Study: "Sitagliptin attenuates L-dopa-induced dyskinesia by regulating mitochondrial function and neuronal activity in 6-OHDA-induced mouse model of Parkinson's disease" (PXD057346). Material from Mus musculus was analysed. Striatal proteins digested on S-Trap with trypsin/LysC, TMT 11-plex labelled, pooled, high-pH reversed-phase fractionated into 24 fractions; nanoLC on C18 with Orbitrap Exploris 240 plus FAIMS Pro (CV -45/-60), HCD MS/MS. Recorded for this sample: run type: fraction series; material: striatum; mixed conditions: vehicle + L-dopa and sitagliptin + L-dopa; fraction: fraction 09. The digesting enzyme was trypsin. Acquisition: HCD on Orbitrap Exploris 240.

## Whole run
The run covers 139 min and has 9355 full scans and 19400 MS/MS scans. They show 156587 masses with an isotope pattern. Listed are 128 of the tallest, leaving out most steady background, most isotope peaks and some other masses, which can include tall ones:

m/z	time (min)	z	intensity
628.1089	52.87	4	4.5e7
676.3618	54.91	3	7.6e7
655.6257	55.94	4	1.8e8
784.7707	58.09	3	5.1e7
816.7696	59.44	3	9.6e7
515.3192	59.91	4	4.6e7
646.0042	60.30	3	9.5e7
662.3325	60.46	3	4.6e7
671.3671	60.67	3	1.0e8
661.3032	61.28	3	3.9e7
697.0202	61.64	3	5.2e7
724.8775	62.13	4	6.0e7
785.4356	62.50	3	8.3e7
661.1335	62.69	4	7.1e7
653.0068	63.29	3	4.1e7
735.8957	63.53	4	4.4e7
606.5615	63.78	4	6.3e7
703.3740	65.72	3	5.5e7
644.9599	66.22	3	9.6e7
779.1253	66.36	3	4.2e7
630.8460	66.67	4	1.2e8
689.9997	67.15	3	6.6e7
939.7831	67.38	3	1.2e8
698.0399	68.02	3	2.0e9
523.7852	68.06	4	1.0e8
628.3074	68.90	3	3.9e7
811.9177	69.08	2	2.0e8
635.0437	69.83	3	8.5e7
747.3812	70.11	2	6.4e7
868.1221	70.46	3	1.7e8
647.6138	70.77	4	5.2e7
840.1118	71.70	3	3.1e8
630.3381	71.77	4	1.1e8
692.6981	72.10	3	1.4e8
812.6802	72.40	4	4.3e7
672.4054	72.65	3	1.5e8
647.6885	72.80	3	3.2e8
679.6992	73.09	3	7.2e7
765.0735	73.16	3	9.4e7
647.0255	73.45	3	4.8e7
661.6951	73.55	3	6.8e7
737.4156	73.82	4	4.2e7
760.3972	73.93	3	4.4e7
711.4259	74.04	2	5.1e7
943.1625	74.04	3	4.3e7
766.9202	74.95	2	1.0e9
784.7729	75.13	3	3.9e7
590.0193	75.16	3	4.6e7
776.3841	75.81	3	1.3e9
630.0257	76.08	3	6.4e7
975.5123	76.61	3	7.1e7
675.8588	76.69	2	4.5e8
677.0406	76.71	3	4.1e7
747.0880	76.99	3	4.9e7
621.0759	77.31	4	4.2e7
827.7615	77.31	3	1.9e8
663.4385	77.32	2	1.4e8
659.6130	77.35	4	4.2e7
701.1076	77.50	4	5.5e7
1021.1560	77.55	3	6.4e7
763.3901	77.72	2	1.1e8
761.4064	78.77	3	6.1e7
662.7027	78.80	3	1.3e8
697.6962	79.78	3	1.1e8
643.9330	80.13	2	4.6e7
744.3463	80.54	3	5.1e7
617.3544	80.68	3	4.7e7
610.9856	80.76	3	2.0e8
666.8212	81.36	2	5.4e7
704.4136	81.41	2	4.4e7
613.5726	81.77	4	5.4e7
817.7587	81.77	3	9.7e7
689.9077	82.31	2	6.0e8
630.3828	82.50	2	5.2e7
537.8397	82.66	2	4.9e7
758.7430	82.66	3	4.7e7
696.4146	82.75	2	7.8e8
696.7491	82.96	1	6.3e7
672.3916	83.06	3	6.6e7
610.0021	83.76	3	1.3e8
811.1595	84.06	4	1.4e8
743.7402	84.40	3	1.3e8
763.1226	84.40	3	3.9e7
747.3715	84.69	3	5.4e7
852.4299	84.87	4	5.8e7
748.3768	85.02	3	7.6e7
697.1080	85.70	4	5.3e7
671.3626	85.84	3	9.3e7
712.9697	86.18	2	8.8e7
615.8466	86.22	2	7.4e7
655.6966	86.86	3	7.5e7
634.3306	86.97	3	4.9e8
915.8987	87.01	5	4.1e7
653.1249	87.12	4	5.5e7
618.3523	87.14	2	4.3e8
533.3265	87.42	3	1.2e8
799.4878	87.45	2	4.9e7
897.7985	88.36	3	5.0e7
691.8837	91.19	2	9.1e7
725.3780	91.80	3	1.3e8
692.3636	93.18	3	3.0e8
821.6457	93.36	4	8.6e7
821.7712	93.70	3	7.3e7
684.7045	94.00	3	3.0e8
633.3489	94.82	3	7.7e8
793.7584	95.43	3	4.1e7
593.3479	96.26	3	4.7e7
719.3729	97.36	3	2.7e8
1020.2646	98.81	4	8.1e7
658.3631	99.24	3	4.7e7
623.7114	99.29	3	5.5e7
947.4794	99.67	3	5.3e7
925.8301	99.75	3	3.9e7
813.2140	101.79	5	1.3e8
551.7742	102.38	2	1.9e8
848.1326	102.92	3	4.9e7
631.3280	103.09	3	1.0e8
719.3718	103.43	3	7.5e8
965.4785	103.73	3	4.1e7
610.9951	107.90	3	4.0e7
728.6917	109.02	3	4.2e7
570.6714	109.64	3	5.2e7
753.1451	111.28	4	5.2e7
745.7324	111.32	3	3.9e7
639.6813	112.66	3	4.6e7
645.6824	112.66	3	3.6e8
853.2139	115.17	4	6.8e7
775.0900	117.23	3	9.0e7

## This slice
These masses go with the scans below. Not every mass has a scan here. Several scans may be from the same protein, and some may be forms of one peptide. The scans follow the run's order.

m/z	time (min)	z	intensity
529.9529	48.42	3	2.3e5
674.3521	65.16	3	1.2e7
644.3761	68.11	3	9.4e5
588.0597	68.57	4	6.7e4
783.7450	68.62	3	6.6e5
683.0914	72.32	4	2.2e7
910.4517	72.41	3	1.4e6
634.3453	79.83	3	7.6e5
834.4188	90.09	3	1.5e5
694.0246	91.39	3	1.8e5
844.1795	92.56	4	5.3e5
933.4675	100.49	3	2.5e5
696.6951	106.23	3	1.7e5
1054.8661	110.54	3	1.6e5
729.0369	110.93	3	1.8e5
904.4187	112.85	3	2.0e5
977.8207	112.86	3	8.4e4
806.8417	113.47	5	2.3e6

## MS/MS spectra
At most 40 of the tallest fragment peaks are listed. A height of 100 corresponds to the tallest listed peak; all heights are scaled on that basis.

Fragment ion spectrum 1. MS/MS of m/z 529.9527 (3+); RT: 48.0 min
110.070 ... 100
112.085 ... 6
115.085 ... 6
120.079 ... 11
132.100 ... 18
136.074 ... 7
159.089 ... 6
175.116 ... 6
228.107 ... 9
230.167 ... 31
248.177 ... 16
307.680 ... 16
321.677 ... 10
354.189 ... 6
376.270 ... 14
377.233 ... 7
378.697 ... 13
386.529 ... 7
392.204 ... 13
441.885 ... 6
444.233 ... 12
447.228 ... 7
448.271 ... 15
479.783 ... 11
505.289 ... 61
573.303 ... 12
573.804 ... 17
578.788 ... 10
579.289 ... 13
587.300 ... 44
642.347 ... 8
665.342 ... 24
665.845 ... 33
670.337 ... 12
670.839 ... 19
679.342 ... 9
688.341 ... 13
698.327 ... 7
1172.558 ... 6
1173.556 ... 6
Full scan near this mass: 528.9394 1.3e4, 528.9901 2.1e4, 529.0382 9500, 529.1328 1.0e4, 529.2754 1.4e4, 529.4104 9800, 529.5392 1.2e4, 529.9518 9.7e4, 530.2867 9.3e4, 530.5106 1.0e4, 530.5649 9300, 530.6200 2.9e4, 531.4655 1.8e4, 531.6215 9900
Best hit: [+229.1629]-FAGHNFRNPSVL
Estimated confidence: confident
Source protein: Gamma-enolase (Eno2, P17183)
Identified fragments:
H immonium: 110.070
R-NH3 immonium: 112.085
F immonium: 120.079
y1: 132.100
intact tag: 230.167
b4^2+: 321.677
b1: 377.233
b5^2+: 378.697
b2: 448.271
b3: 505.289
b8-NH3^2+: 578.788
b8-NH3^2+ M+1: 579.289
b8^2+: 587.300
b4: 642.347
b10-H2O^2+: 670.337
b10-H2O^2+ M+1: 670.839
b10^2+: 679.342

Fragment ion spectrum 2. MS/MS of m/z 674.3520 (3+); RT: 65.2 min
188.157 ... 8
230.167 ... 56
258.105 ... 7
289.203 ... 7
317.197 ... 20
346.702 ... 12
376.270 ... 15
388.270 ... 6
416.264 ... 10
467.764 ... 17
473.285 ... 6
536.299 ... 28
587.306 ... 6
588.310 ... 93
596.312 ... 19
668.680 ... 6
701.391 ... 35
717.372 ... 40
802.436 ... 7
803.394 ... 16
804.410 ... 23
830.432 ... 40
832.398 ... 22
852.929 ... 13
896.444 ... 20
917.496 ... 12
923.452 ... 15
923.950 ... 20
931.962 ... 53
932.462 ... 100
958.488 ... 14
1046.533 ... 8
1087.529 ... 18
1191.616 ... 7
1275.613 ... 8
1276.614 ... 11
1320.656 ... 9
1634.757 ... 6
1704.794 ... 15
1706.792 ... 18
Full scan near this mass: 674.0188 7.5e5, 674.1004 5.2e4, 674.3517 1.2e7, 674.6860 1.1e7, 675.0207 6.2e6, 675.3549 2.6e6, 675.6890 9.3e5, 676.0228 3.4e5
Best hit: [+229.1629]-SVGDIEQELERC[+57.0215]K[+229.1629]
Estimated confidence: confident
Source protein: Breakpoint cluster region protein (Bcr, Q6PAJ1)
Identified fragments:
intact tag: 230.167
internal EQ: 258.105
a1: 289.203
b1: 317.197
y3^2+: 346.702
y1: 376.270
a2: 388.270
b2: 416.264
y5^2+: 467.764
b3: 473.285
y2: 536.299
y7-H2O^2+: 587.306
b4: 588.310
y7^2+: 596.312
parent-NH3^3+: 668.680
b5: 701.391
y9^2+: 717.372
a6: 802.436
y11^2+: 803.394
y4-NH3: 804.410
b6: 830.432
y12^2+: 852.929
y5-NH3: 917.496
b7: 958.488
y6-NH3: 1046.533
b8: 1087.529
y7: 1191.616
y8: 1320.656

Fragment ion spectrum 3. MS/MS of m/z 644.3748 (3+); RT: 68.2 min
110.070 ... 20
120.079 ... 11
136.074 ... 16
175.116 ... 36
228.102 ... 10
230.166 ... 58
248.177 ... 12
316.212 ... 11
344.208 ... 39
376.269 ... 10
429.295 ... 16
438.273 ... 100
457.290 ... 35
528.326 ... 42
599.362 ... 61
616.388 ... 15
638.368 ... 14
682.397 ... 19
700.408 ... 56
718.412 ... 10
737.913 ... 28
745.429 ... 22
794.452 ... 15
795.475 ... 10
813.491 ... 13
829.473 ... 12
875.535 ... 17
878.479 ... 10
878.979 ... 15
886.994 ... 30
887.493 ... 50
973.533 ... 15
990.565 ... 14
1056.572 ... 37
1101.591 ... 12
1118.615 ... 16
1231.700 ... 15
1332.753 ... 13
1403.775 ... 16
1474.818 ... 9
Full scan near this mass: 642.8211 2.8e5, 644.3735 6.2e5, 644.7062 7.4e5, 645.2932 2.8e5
Best hit: [+229.1629]-NLAATLQDIETK[+229.1629]R
Estimated confidence: confident
Source protein: Pleckstrin homology-like domain family B member 1 (Phldb1, Q6PDH0)
Identified fragments:
y1: 175.116
intact tag: 230.166
a1: 316.212
b1: 344.208
a2: 429.295
y5^2+: 438.273
b2: 457.290
b3: 528.326
b4: 599.362
y3-NH3: 616.388
parent-H2O^3+: 638.368
b5-H2O: 682.397
b5: 700.408
y11^2+: 737.913
y4-NH3: 745.429
y12^2+: 794.452
b6-H2O: 795.475
b6: 813.491
y5: 875.535
y6-NH3: 973.533
y6: 990.565
b8: 1056.572
y7-NH3: 1101.591
y7: 1118.615
y8: 1231.700
y9: 1332.753
y10: 1403.775
y11: 1474.818

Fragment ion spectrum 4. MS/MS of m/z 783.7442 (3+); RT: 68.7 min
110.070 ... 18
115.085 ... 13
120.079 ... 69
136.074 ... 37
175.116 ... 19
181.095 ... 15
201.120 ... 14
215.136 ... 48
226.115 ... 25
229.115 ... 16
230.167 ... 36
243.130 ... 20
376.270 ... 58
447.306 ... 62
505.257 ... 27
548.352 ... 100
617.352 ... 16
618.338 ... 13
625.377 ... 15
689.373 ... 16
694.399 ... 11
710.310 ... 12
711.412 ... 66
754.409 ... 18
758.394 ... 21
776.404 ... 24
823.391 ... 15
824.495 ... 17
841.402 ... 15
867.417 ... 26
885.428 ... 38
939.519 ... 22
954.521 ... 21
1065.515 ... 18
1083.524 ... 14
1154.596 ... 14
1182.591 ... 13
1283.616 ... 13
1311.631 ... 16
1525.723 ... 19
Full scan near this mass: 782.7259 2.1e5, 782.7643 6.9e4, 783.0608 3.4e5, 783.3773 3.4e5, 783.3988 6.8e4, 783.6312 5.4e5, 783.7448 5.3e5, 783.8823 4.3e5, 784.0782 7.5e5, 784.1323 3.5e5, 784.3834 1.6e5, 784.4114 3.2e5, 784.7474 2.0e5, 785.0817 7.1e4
Best hit: EILDSRGNPTVEVDLYTAK[+229.1629]
Estimated confidence: confident
Source protein: Gamma-enolase (Eno2, P17183)
Identified fragments:
Y immonium: 136.074
internal TV: 201.120
a2: 215.136
internal LD: 229.115
intact tag: 230.167
b2: 243.130
y1: 376.270
y2: 447.306
y3: 548.352
y4: 711.412
y5: 824.495
b8-H2O: 867.417
b8: 885.428
y6: 939.519
b10-H2O: 1065.515
b10: 1083.524
a11: 1154.596
b11: 1182.591
b12: 1311.631
b14: 1525.723

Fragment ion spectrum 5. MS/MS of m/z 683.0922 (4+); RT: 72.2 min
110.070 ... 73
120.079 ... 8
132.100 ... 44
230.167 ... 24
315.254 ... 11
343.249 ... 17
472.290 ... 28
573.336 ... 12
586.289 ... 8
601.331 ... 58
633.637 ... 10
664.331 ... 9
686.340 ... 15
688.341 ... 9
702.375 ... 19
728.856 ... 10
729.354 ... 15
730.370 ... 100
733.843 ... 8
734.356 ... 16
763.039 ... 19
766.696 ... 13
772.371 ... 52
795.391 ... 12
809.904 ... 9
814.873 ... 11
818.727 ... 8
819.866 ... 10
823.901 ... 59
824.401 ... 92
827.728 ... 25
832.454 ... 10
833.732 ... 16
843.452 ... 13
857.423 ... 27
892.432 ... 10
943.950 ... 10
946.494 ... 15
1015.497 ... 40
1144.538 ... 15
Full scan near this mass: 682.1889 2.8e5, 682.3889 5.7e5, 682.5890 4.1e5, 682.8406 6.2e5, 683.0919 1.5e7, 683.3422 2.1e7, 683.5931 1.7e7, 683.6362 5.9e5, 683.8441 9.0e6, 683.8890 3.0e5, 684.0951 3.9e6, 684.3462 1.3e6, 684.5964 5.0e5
Best hit: [+229.1629]-IEEELGDEARFAGHNFRNPSVL
Estimated confidence: confident
Source protein: Gamma-enolase (Eno2, P17183)
Identified fragments:
H immonium: 110.070
F immonium: 120.079
y1: 132.100
intact tag: 230.167
a1: 315.254
b1: 343.249
b2: 472.290
a3: 573.336
b3: 601.331
b10^2+: 686.340
a4: 702.375
b4: 730.370
b17^3+: 734.356
b18^3+: 772.371
b12^2+: 795.391
b13^2+: 823.901
b13^2+ M+1: 824.401
y7: 832.454
b20^3+: 833.732
b5: 843.452
b14^2+: 892.432
y17^2+: 943.950
y8: 946.494
b7: 1015.497
b8: 1144.538

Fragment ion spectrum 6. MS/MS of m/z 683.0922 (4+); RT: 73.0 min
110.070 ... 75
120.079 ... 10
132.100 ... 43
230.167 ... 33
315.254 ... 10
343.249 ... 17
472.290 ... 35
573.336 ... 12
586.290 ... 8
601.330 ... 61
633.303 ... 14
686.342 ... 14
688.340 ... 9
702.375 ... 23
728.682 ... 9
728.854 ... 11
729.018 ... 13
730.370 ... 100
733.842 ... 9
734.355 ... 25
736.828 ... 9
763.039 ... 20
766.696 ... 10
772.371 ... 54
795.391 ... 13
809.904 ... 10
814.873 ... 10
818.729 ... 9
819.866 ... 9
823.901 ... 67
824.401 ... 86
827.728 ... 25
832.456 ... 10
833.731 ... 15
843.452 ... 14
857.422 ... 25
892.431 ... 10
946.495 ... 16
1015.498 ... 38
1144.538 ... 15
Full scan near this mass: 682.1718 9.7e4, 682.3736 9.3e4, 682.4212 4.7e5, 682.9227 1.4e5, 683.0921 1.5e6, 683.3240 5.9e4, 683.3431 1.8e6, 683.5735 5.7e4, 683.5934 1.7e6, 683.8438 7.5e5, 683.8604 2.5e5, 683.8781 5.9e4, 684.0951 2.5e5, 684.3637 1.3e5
The same precursor as scan 5. Recurring here: scan 5's b13^2+, b14^2+, b17^3+, b18^3+, b20^3+, y1, y7 and y8.
Best hit: [+229.1629]-IEEELGDEARFAGHNFRNPSVL
Estimated confidence: confident
Source protein: Gamma-enolase (Eno2, P17183)
Identified fragments:
H immonium: 110.070
F immonium: 120.079
y1: 132.100
intact tag: 230.167
a1: 315.254
b1: 343.249
b2: 472.290
a3: 573.336
b3: 601.330
b15^3+: 633.303
b10^2+: 686.342
a4: 702.375
b4: 730.370
b17^3+: 734.355
b18^3+: 772.371
b12^2+: 795.391
b13^2+: 823.901
b13^2+ M+1: 824.401
y7: 832.456
b20^3+: 833.731
b5: 843.452
b14^2+: 892.431
y8: 946.495
b7: 1015.498
b8: 1144.538

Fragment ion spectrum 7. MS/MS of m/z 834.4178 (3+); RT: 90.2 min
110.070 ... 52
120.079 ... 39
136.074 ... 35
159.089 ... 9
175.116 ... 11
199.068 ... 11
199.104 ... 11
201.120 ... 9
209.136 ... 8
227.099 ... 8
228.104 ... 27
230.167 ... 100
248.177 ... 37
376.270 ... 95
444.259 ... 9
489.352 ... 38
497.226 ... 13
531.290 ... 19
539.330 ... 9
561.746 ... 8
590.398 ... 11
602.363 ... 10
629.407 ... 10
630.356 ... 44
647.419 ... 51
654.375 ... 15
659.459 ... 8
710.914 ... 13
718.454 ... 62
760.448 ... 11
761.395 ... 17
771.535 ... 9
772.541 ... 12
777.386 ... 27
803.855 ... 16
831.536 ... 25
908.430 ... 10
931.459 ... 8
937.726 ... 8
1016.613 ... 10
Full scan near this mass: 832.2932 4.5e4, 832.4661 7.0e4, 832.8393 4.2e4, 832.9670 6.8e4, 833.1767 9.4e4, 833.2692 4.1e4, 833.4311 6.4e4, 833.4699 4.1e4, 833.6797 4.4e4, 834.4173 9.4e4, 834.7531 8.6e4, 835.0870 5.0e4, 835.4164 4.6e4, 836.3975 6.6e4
Best hit: [+229.1629]-DVSVMM[+15.9949]SEM[+15.9949]DVNAIAGTLK[+229.1629]
Estimated confidence: likely
Not ruled out: [+229.1629]-DVSVM[+15.9949]MSEM[+15.9949]DVNAIAGTLK[+229.1629] - unlikely; [+229.1629]-DVSVM[+15.9949]M[+15.9949]SEMDVNAIAGTLK[+229.1629] - unlikely
Source protein: Breakpoint cluster region protein (Bcr, Q6PAJ1)
Identified fragments under the best match:
intact tag: 230.167
y1: 376.270
b2: 444.259
y2: 489.352
b3: 531.290
y3: 590.398
a4: 602.363
y4-H2O: 629.407
b4: 630.356
y4: 647.419
y5: 718.454
b5: 761.395
y6: 831.536
b6: 908.430
b7-CH4SO: 931.459
y8: 1016.613

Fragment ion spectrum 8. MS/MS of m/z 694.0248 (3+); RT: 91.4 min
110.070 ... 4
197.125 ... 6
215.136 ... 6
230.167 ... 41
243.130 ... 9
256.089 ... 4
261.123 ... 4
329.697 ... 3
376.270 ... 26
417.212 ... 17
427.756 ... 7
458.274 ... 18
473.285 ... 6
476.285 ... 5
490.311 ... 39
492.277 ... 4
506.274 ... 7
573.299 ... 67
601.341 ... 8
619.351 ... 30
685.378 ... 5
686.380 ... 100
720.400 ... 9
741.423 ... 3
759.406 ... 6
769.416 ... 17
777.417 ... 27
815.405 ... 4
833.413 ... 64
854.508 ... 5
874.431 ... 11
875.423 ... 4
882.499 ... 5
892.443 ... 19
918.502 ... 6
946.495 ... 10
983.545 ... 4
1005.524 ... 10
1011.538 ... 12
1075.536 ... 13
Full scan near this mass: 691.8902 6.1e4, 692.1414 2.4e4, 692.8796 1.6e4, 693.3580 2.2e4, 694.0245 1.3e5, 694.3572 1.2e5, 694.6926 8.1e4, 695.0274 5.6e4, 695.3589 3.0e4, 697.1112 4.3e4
Best hit: [+229.1629]-LDN[+0.9840]LM[+15.9949]LELDGTENK[+229.1629]
Estimated confidence: confident
Source protein: Gamma-enolase (Eno2, P17183)
Identified fragments:
internal LE-CO: 215.136
intact tag: 230.167
internal LE: 243.130
internal LM[+15.9949]: 261.123
y1: 376.270
b2: 458.274
y2-NH3: 473.285
y2: 490.311
b3: 573.299
y3-H2O: 601.341
y3: 619.351
b4: 686.380
y4: 720.400
y5-H2O: 759.406
b5-CH4SO: 769.416
y5: 777.417
b5-H2O: 815.405
b5: 833.413
y6-H2O: 874.431
y6-NH3: 875.423
b6-CH4SO: 882.499
y6: 892.443
a6: 918.502
b6: 946.495
y7: 1005.524
b7-CH4SO: 1011.538
b7: 1075.536

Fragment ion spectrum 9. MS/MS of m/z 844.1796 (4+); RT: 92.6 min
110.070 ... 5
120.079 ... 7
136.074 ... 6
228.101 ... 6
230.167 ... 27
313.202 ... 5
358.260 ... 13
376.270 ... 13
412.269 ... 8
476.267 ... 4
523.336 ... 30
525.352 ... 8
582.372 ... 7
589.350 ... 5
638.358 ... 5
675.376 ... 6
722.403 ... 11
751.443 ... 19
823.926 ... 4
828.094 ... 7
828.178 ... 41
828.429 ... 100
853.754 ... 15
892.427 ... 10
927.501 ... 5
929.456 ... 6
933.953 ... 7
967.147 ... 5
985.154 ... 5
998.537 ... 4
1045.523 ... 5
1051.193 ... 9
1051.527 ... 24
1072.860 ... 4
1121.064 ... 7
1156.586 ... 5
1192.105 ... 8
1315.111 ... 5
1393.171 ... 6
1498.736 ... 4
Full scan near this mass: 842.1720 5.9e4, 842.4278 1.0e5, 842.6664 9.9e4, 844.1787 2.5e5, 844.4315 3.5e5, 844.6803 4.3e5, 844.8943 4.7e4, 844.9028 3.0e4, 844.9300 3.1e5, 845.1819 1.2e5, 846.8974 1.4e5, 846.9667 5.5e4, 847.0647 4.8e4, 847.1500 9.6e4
Best hit: [+229.1629]-M[+15.9949]VIGMDVAASEFYRDGK[+229.1629]YDLDFK[+229.1629]
Estimated confidence: confident
Source protein: Gamma-enolase (Eno2, P17183)
Identified fragments:
F immonium: 120.079
Y immonium: 136.074
intact tag: 230.167
y1-H2O: 358.260
y1: 376.270
b2-CH4SO: 412.269
b2: 476.267
y2: 523.336
b3-CH4SO: 525.352
b4-CH4SO: 582.372
b3: 589.350
y3: 638.358
y8^2+: 722.403
y4: 751.443
y17^3+: 828.094
parent-CH4SO^4+: 828.178
parent-CH4SO^4+ M+1: 828.429
b6: 892.427
b7-CH4SO: 927.501
b8-CH4SO: 998.537
y14^2+: 1121.064
y15^2+: 1156.586
y16^2+: 1192.105
y20^2+: 1393.171

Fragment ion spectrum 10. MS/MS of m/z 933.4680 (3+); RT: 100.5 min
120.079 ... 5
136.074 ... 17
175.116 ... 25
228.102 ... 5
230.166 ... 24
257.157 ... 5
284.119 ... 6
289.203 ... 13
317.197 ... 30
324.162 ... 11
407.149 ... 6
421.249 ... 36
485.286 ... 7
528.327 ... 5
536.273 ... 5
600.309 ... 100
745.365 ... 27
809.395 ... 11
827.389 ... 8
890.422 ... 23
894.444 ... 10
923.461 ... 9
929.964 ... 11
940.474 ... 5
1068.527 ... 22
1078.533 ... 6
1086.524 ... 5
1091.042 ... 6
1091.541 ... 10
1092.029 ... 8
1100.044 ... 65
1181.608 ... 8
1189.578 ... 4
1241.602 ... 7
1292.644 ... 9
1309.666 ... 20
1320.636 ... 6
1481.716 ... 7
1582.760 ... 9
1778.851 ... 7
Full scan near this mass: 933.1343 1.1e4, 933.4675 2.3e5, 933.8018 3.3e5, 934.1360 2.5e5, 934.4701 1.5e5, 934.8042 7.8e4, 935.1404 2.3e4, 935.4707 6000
Best hit: [+229.1629]-SPADPSRYITGDQLGALYQDFVR
Estimated confidence: confident
Source protein: Gamma-enolase (Eno2, P17183)
Identified fragments:
F immonium: 120.079
Y immonium: 136.074
y1: 175.116
intact tag: 230.166
y2-NH3: 257.157
internal PAD: 284.119
a1: 289.203
b1: 317.197
internal YQD: 407.149
y3: 421.249
b3: 485.286
y4: 536.273
b4: 600.309
b12^2+: 745.365
b13^2+: 809.395
y6: 827.389
b15^2+: 894.444
b7-NH3: 923.461
b16^2+: 929.964
y7: 940.474
y9: 1068.527
b8-NH3: 1086.524
y19-H2O^2+: 1091.042
y19-NH3^2+: 1091.541
y19^2+: 1100.044
y10: 1181.608
b20^2+: 1189.578
y22^2+: 1241.602
y11-NH3: 1292.644
y11: 1309.666
y13: 1481.716
y14: 1582.760

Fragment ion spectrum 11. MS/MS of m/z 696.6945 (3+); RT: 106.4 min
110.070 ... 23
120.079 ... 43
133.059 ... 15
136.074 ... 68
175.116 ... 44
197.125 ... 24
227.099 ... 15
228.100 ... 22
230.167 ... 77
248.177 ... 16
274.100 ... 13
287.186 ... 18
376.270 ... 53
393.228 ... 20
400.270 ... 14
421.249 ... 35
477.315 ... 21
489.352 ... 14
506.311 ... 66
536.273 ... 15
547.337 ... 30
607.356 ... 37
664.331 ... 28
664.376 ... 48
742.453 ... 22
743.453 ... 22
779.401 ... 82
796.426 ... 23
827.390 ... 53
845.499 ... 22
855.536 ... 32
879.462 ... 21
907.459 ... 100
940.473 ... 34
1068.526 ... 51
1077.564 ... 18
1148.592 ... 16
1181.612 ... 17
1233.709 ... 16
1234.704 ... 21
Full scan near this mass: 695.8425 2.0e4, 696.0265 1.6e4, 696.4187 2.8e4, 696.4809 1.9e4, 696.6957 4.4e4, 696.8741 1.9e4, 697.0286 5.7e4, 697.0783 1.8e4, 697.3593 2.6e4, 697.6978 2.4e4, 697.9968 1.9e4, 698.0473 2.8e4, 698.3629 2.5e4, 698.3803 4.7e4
Against scan 10, the neutral mass is about 710.32 Da lighter. The peaks in common include that scan's y1, y3, y4, y6, y7, y9 and y10.
Best hit: [+229.1629]-YITGDQLGALYQDFVR
Estimated confidence: confident
Source protein: Gamma-enolase (Eno2, P17183)
Identified fragments:
F immonium: 120.079
Y immonium: 136.074
y1: 175.116
intact tag: 230.167
internal TGD: 274.100
b1: 393.228
y3: 421.249
b2: 506.311
y4: 536.273
b3: 607.356
y5: 664.331
b4: 664.376
b5: 779.401
y6: 827.390
a6: 879.462
b6: 907.459
y7: 940.473
y9: 1068.526
b8: 1077.564
b9: 1148.592
y10: 1181.612

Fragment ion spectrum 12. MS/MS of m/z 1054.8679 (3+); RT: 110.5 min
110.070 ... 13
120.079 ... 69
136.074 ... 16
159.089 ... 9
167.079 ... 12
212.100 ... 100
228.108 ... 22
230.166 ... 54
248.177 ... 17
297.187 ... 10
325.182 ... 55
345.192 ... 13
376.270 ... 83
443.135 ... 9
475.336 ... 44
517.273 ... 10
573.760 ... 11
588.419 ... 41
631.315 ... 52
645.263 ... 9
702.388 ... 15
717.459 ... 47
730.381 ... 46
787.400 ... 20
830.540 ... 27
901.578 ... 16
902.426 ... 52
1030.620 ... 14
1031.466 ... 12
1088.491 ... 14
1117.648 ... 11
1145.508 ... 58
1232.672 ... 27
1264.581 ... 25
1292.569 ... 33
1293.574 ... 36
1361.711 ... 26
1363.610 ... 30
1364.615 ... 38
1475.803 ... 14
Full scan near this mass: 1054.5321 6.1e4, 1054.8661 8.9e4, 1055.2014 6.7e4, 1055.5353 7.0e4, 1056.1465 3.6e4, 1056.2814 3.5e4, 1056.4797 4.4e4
Best hit: [+229.1629]-DATNVGDEGGFAPNILEN[+0.9840]SEALELVK[+229.1629] selected as M+1
Estimated confidence: probable
Source protein: Gamma-enolase (Eno2, P17183)
Identified fragments:
F immonium: 120.079
internal PN: 212.100
intact tag: 230.166
internal PNI: 325.182
b1: 345.192
y1: 376.270
y2: 475.336
b3: 517.273
y3: 588.419
b4: 631.315
a5: 702.388
y4: 717.459
b5: 730.381
b6: 787.400
y5: 830.540
y6: 901.578
b7: 902.426
y7: 1030.620
b8: 1031.466
b9: 1088.491
y8: 1117.648
b10: 1145.508
y9: 1232.672
a11: 1264.581
b11: 1292.569
b11 M+1: 1293.574
y10: 1361.711
b12: 1363.610
b12 M+1: 1364.615

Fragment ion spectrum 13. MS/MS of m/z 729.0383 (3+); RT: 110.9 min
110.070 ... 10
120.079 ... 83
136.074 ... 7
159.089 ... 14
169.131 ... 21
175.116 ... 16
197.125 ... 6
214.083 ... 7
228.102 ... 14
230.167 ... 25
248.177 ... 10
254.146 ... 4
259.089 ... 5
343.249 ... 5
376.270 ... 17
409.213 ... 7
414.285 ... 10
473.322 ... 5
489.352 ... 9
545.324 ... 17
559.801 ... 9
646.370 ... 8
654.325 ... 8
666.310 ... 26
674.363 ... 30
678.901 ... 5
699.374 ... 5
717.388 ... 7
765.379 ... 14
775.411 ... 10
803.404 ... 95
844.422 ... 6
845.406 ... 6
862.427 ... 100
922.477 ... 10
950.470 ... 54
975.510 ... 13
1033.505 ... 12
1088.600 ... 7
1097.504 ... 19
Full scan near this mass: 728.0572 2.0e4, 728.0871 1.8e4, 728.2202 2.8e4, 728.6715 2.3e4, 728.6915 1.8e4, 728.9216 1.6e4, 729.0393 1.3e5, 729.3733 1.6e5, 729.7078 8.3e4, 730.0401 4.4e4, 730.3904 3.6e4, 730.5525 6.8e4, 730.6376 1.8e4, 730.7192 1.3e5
Best hit: [+229.1629]-LAMQ[+0.9840]EFM[+15.9949]ILPVGAESFR
Estimated confidence: confident
Source protein: Gamma-enolase (Eno2, P17183)
Identified fragments:
F immonium: 120.079
internal PV-CO: 169.131
y1: 175.116
internal PV: 197.125
intact tag: 230.167
internal PVG: 254.146
internal Q[+0.9840]E: 259.089
b1: 343.249
y3: 409.213
b2: 414.285
b3: 545.324
a4: 646.370
y6: 666.310
b4: 674.363
y7: 765.379
a5: 775.411
b5: 803.404
y8-H2O: 844.422
y8-NH3: 845.406
y8: 862.427
a6: 922.477
b6: 950.470
y9: 975.510
b7-CH4SO: 1033.505
y10: 1088.600
b7: 1097.504

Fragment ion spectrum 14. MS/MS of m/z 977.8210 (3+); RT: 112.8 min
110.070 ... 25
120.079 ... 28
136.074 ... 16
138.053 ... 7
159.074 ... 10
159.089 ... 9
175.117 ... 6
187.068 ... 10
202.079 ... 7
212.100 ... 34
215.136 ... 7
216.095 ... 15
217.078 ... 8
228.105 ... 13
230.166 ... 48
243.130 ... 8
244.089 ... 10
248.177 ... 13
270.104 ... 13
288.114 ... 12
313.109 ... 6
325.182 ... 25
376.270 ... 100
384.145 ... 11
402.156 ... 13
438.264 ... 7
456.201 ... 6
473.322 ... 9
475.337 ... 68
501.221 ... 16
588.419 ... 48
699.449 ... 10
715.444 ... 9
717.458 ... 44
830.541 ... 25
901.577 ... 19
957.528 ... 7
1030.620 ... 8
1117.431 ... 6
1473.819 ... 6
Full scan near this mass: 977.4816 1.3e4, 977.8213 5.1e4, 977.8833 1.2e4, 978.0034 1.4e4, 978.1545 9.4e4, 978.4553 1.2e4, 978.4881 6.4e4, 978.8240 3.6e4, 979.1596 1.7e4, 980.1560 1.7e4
Best hit: DATNVGDEGGFAPNILENSEALELVK[+229.1629]
Estimated confidence: probable
Source protein: Gamma-enolase (Eno2, P17183)
Identified fragments:
F immonium: 120.079
a2: 159.074
b2: 187.068
internal NS: 202.079
internal PN: 212.100
internal LE-CO: 215.136
internal TN: 216.095
internal SE: 217.078
intact tag: 230.166
internal LE: 243.130
internal EN: 244.089
b3-H2O: 270.104
b3: 288.114
internal PNI: 325.182
y1: 376.270
b4-H2O: 384.145
b4: 402.156
internal PNIL: 438.264
y2: 475.337
b5: 501.221
y3: 588.419
y4-H2O: 699.449
y4: 717.458
y5: 830.541
y6: 901.577
y7: 1030.620
b12-NH3: 1117.431
y11: 1473.819

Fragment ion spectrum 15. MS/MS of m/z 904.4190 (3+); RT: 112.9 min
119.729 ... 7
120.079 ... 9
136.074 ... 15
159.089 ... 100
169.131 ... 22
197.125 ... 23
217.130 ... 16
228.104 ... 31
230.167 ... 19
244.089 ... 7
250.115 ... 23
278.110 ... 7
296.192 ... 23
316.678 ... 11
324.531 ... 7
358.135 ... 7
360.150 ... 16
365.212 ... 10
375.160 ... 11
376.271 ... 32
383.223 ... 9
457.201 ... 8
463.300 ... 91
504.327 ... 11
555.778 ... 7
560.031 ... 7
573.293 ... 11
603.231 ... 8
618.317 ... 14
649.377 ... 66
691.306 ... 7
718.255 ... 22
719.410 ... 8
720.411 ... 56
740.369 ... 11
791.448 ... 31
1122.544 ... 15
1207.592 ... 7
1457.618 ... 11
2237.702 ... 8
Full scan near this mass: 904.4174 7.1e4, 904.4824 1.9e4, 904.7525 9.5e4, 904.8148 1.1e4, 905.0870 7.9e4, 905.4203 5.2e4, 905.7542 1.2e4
Best hit: NYPVVSIEDPFDQDDWAAWSK[+229.1629]
Estimated confidence: probable
Source protein: Gamma-enolase (Eno2, P17183)
Identified fragments:
F immonium: 120.079
Y immonium: 136.074
W immonium: 159.089
internal PV-CO: 169.131
internal PV: 197.125
intact tag: 230.167
internal DQ: 244.089
a2: 250.115
b2: 278.110
internal PVV: 296.192
y3-NH3^2+: 316.678
b3-NH3: 358.135
internal DPF: 360.150
b3: 375.160
y1: 376.271
internal PVVS: 383.223
b4-NH3: 457.201
y2: 463.300
b5: 573.293
internal PFDQD: 603.231
y3: 649.377
internal PFDQDD: 718.255
y4: 720.411
y5: 791.448

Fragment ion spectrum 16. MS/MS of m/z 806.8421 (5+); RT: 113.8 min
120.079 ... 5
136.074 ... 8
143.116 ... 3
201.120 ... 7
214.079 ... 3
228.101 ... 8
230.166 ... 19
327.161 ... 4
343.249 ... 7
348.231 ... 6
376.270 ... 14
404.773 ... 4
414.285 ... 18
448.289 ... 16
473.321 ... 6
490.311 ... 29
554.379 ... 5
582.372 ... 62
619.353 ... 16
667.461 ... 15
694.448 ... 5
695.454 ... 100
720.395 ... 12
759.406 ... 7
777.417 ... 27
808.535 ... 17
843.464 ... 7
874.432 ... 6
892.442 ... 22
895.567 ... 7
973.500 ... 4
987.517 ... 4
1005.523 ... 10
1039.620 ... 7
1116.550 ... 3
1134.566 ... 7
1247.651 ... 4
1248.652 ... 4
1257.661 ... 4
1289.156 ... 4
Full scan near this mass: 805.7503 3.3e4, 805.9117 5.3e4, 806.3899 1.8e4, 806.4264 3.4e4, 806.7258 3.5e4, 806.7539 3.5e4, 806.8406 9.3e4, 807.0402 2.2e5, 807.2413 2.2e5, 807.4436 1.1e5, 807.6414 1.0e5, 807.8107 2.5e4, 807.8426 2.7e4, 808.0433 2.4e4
Relative to scan 8, this peptide measures about 1950.12 Da heavier. The peaks in common include that scan's y1, y2, y3, y4, y5, y6 and y7.
Best hit: [+229.1629]-IAPALISSGISVVEQEK[+229.1629]LDNLM[+15.9949]LELDGTENK[+229.1629]
Estimated confidence: confident
Source protein: Gamma-enolase (Eno2, P17183)
Identified fragments:
internal IS: 201.120
intact tag: 230.166
b1: 343.249
y1: 376.270
b2: 414.285
y2: 490.311
a4: 554.379
b4: 582.372
y3: 619.353
a5: 667.461
b5: 695.454
y4: 720.395
y5-H2O: 759.406
y5: 777.417
b6: 808.535
y6-H2O: 874.432
y6: 892.442
b7: 895.567
y7-H2O: 987.517
y7: 1005.523
b9: 1039.620
y8-H2O: 1116.550
y8: 1134.566
y9: 1247.651
y9 M+1: 1248.652

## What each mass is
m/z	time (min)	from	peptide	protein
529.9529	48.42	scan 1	[+229.1629]-FAGHNFRNPSVL	Eno2
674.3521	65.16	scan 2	[+229.1629]-SVGDIEQELERC[+57.0215]K[+229.1629]	Bcr
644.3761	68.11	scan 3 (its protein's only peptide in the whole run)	[+229.1629]-NLAATLQDIETK[+229.1629]R	Phldb1 (rests on one peptide)
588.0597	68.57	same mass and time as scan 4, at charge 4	EILDSRGNPTVEVDLYTAK[+229.1629]	Eno2
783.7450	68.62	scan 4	EILDSRGNPTVEVDLYTAK[+229.1629]	Eno2
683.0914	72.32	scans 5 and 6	[+229.1629]-IEEELGDEARFAGHNFRNPSVL	Eno2
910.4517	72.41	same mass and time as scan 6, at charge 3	[+229.1629]-IEEELGDEARFAGHNFRNPSVL	Eno2
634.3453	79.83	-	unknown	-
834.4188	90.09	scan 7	[+229.1629]-DVSVMM[+15.9949]SEM[+15.9949]DVNAIAGTLK[+229.1629] (site uncertain)	Bcr
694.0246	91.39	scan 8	[+229.1629]-LDN[+0.9840]LM[+15.9949]LELDGTENK[+229.1629]	Eno2
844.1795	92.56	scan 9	[+229.1629]-M[+15.9949]VIGMDVAASEFYRDGK[+229.1629]YDLDFK[+229.1629]	Eno2
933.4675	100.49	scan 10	[+229.1629]-SPADPSRYITGDQLGALYQDFVR	Eno2
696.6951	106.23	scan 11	[+229.1629]-YITGDQLGALYQDFVR	Eno2
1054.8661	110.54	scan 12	[+229.1629]-DATNVGDEGGFAPNILEN[+0.9840]SEALELVK[+229.1629] selected as M+1	Eno2
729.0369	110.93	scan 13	[+229.1629]-LAMQ[+0.9840]EFM[+15.9949]ILPVGAESFR	Eno2
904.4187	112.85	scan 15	NYPVVSIEDPFDQDDWAAWSK[+229.1629]	Eno2
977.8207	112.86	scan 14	DATNVGDEGGFAPNILENSEALELVK[+229.1629]	Eno2
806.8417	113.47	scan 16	[+229.1629]-IAPALISSGISVVEQEK[+229.1629]LDNLM[+15.9949]LELDGTENK[+229.1629]	Eno2

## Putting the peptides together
- Scans 1, 4, 5, 6, 8, 9, 10, 11, 12, 13, 14, 15 and 16: 11 peptides of Gamma-enolase (Eno2, P17183). These scans cover residues 10-28, 73-103, 163-179, 203-228, 240-306 and 413-434 of its 434 residues.
- Scans 2 and 7: 2 peptides of Breakpoint cluster region protein (Bcr, Q6PAJ1). These scans cover residues 27-39 and 1110-1128 of its 1270 residues.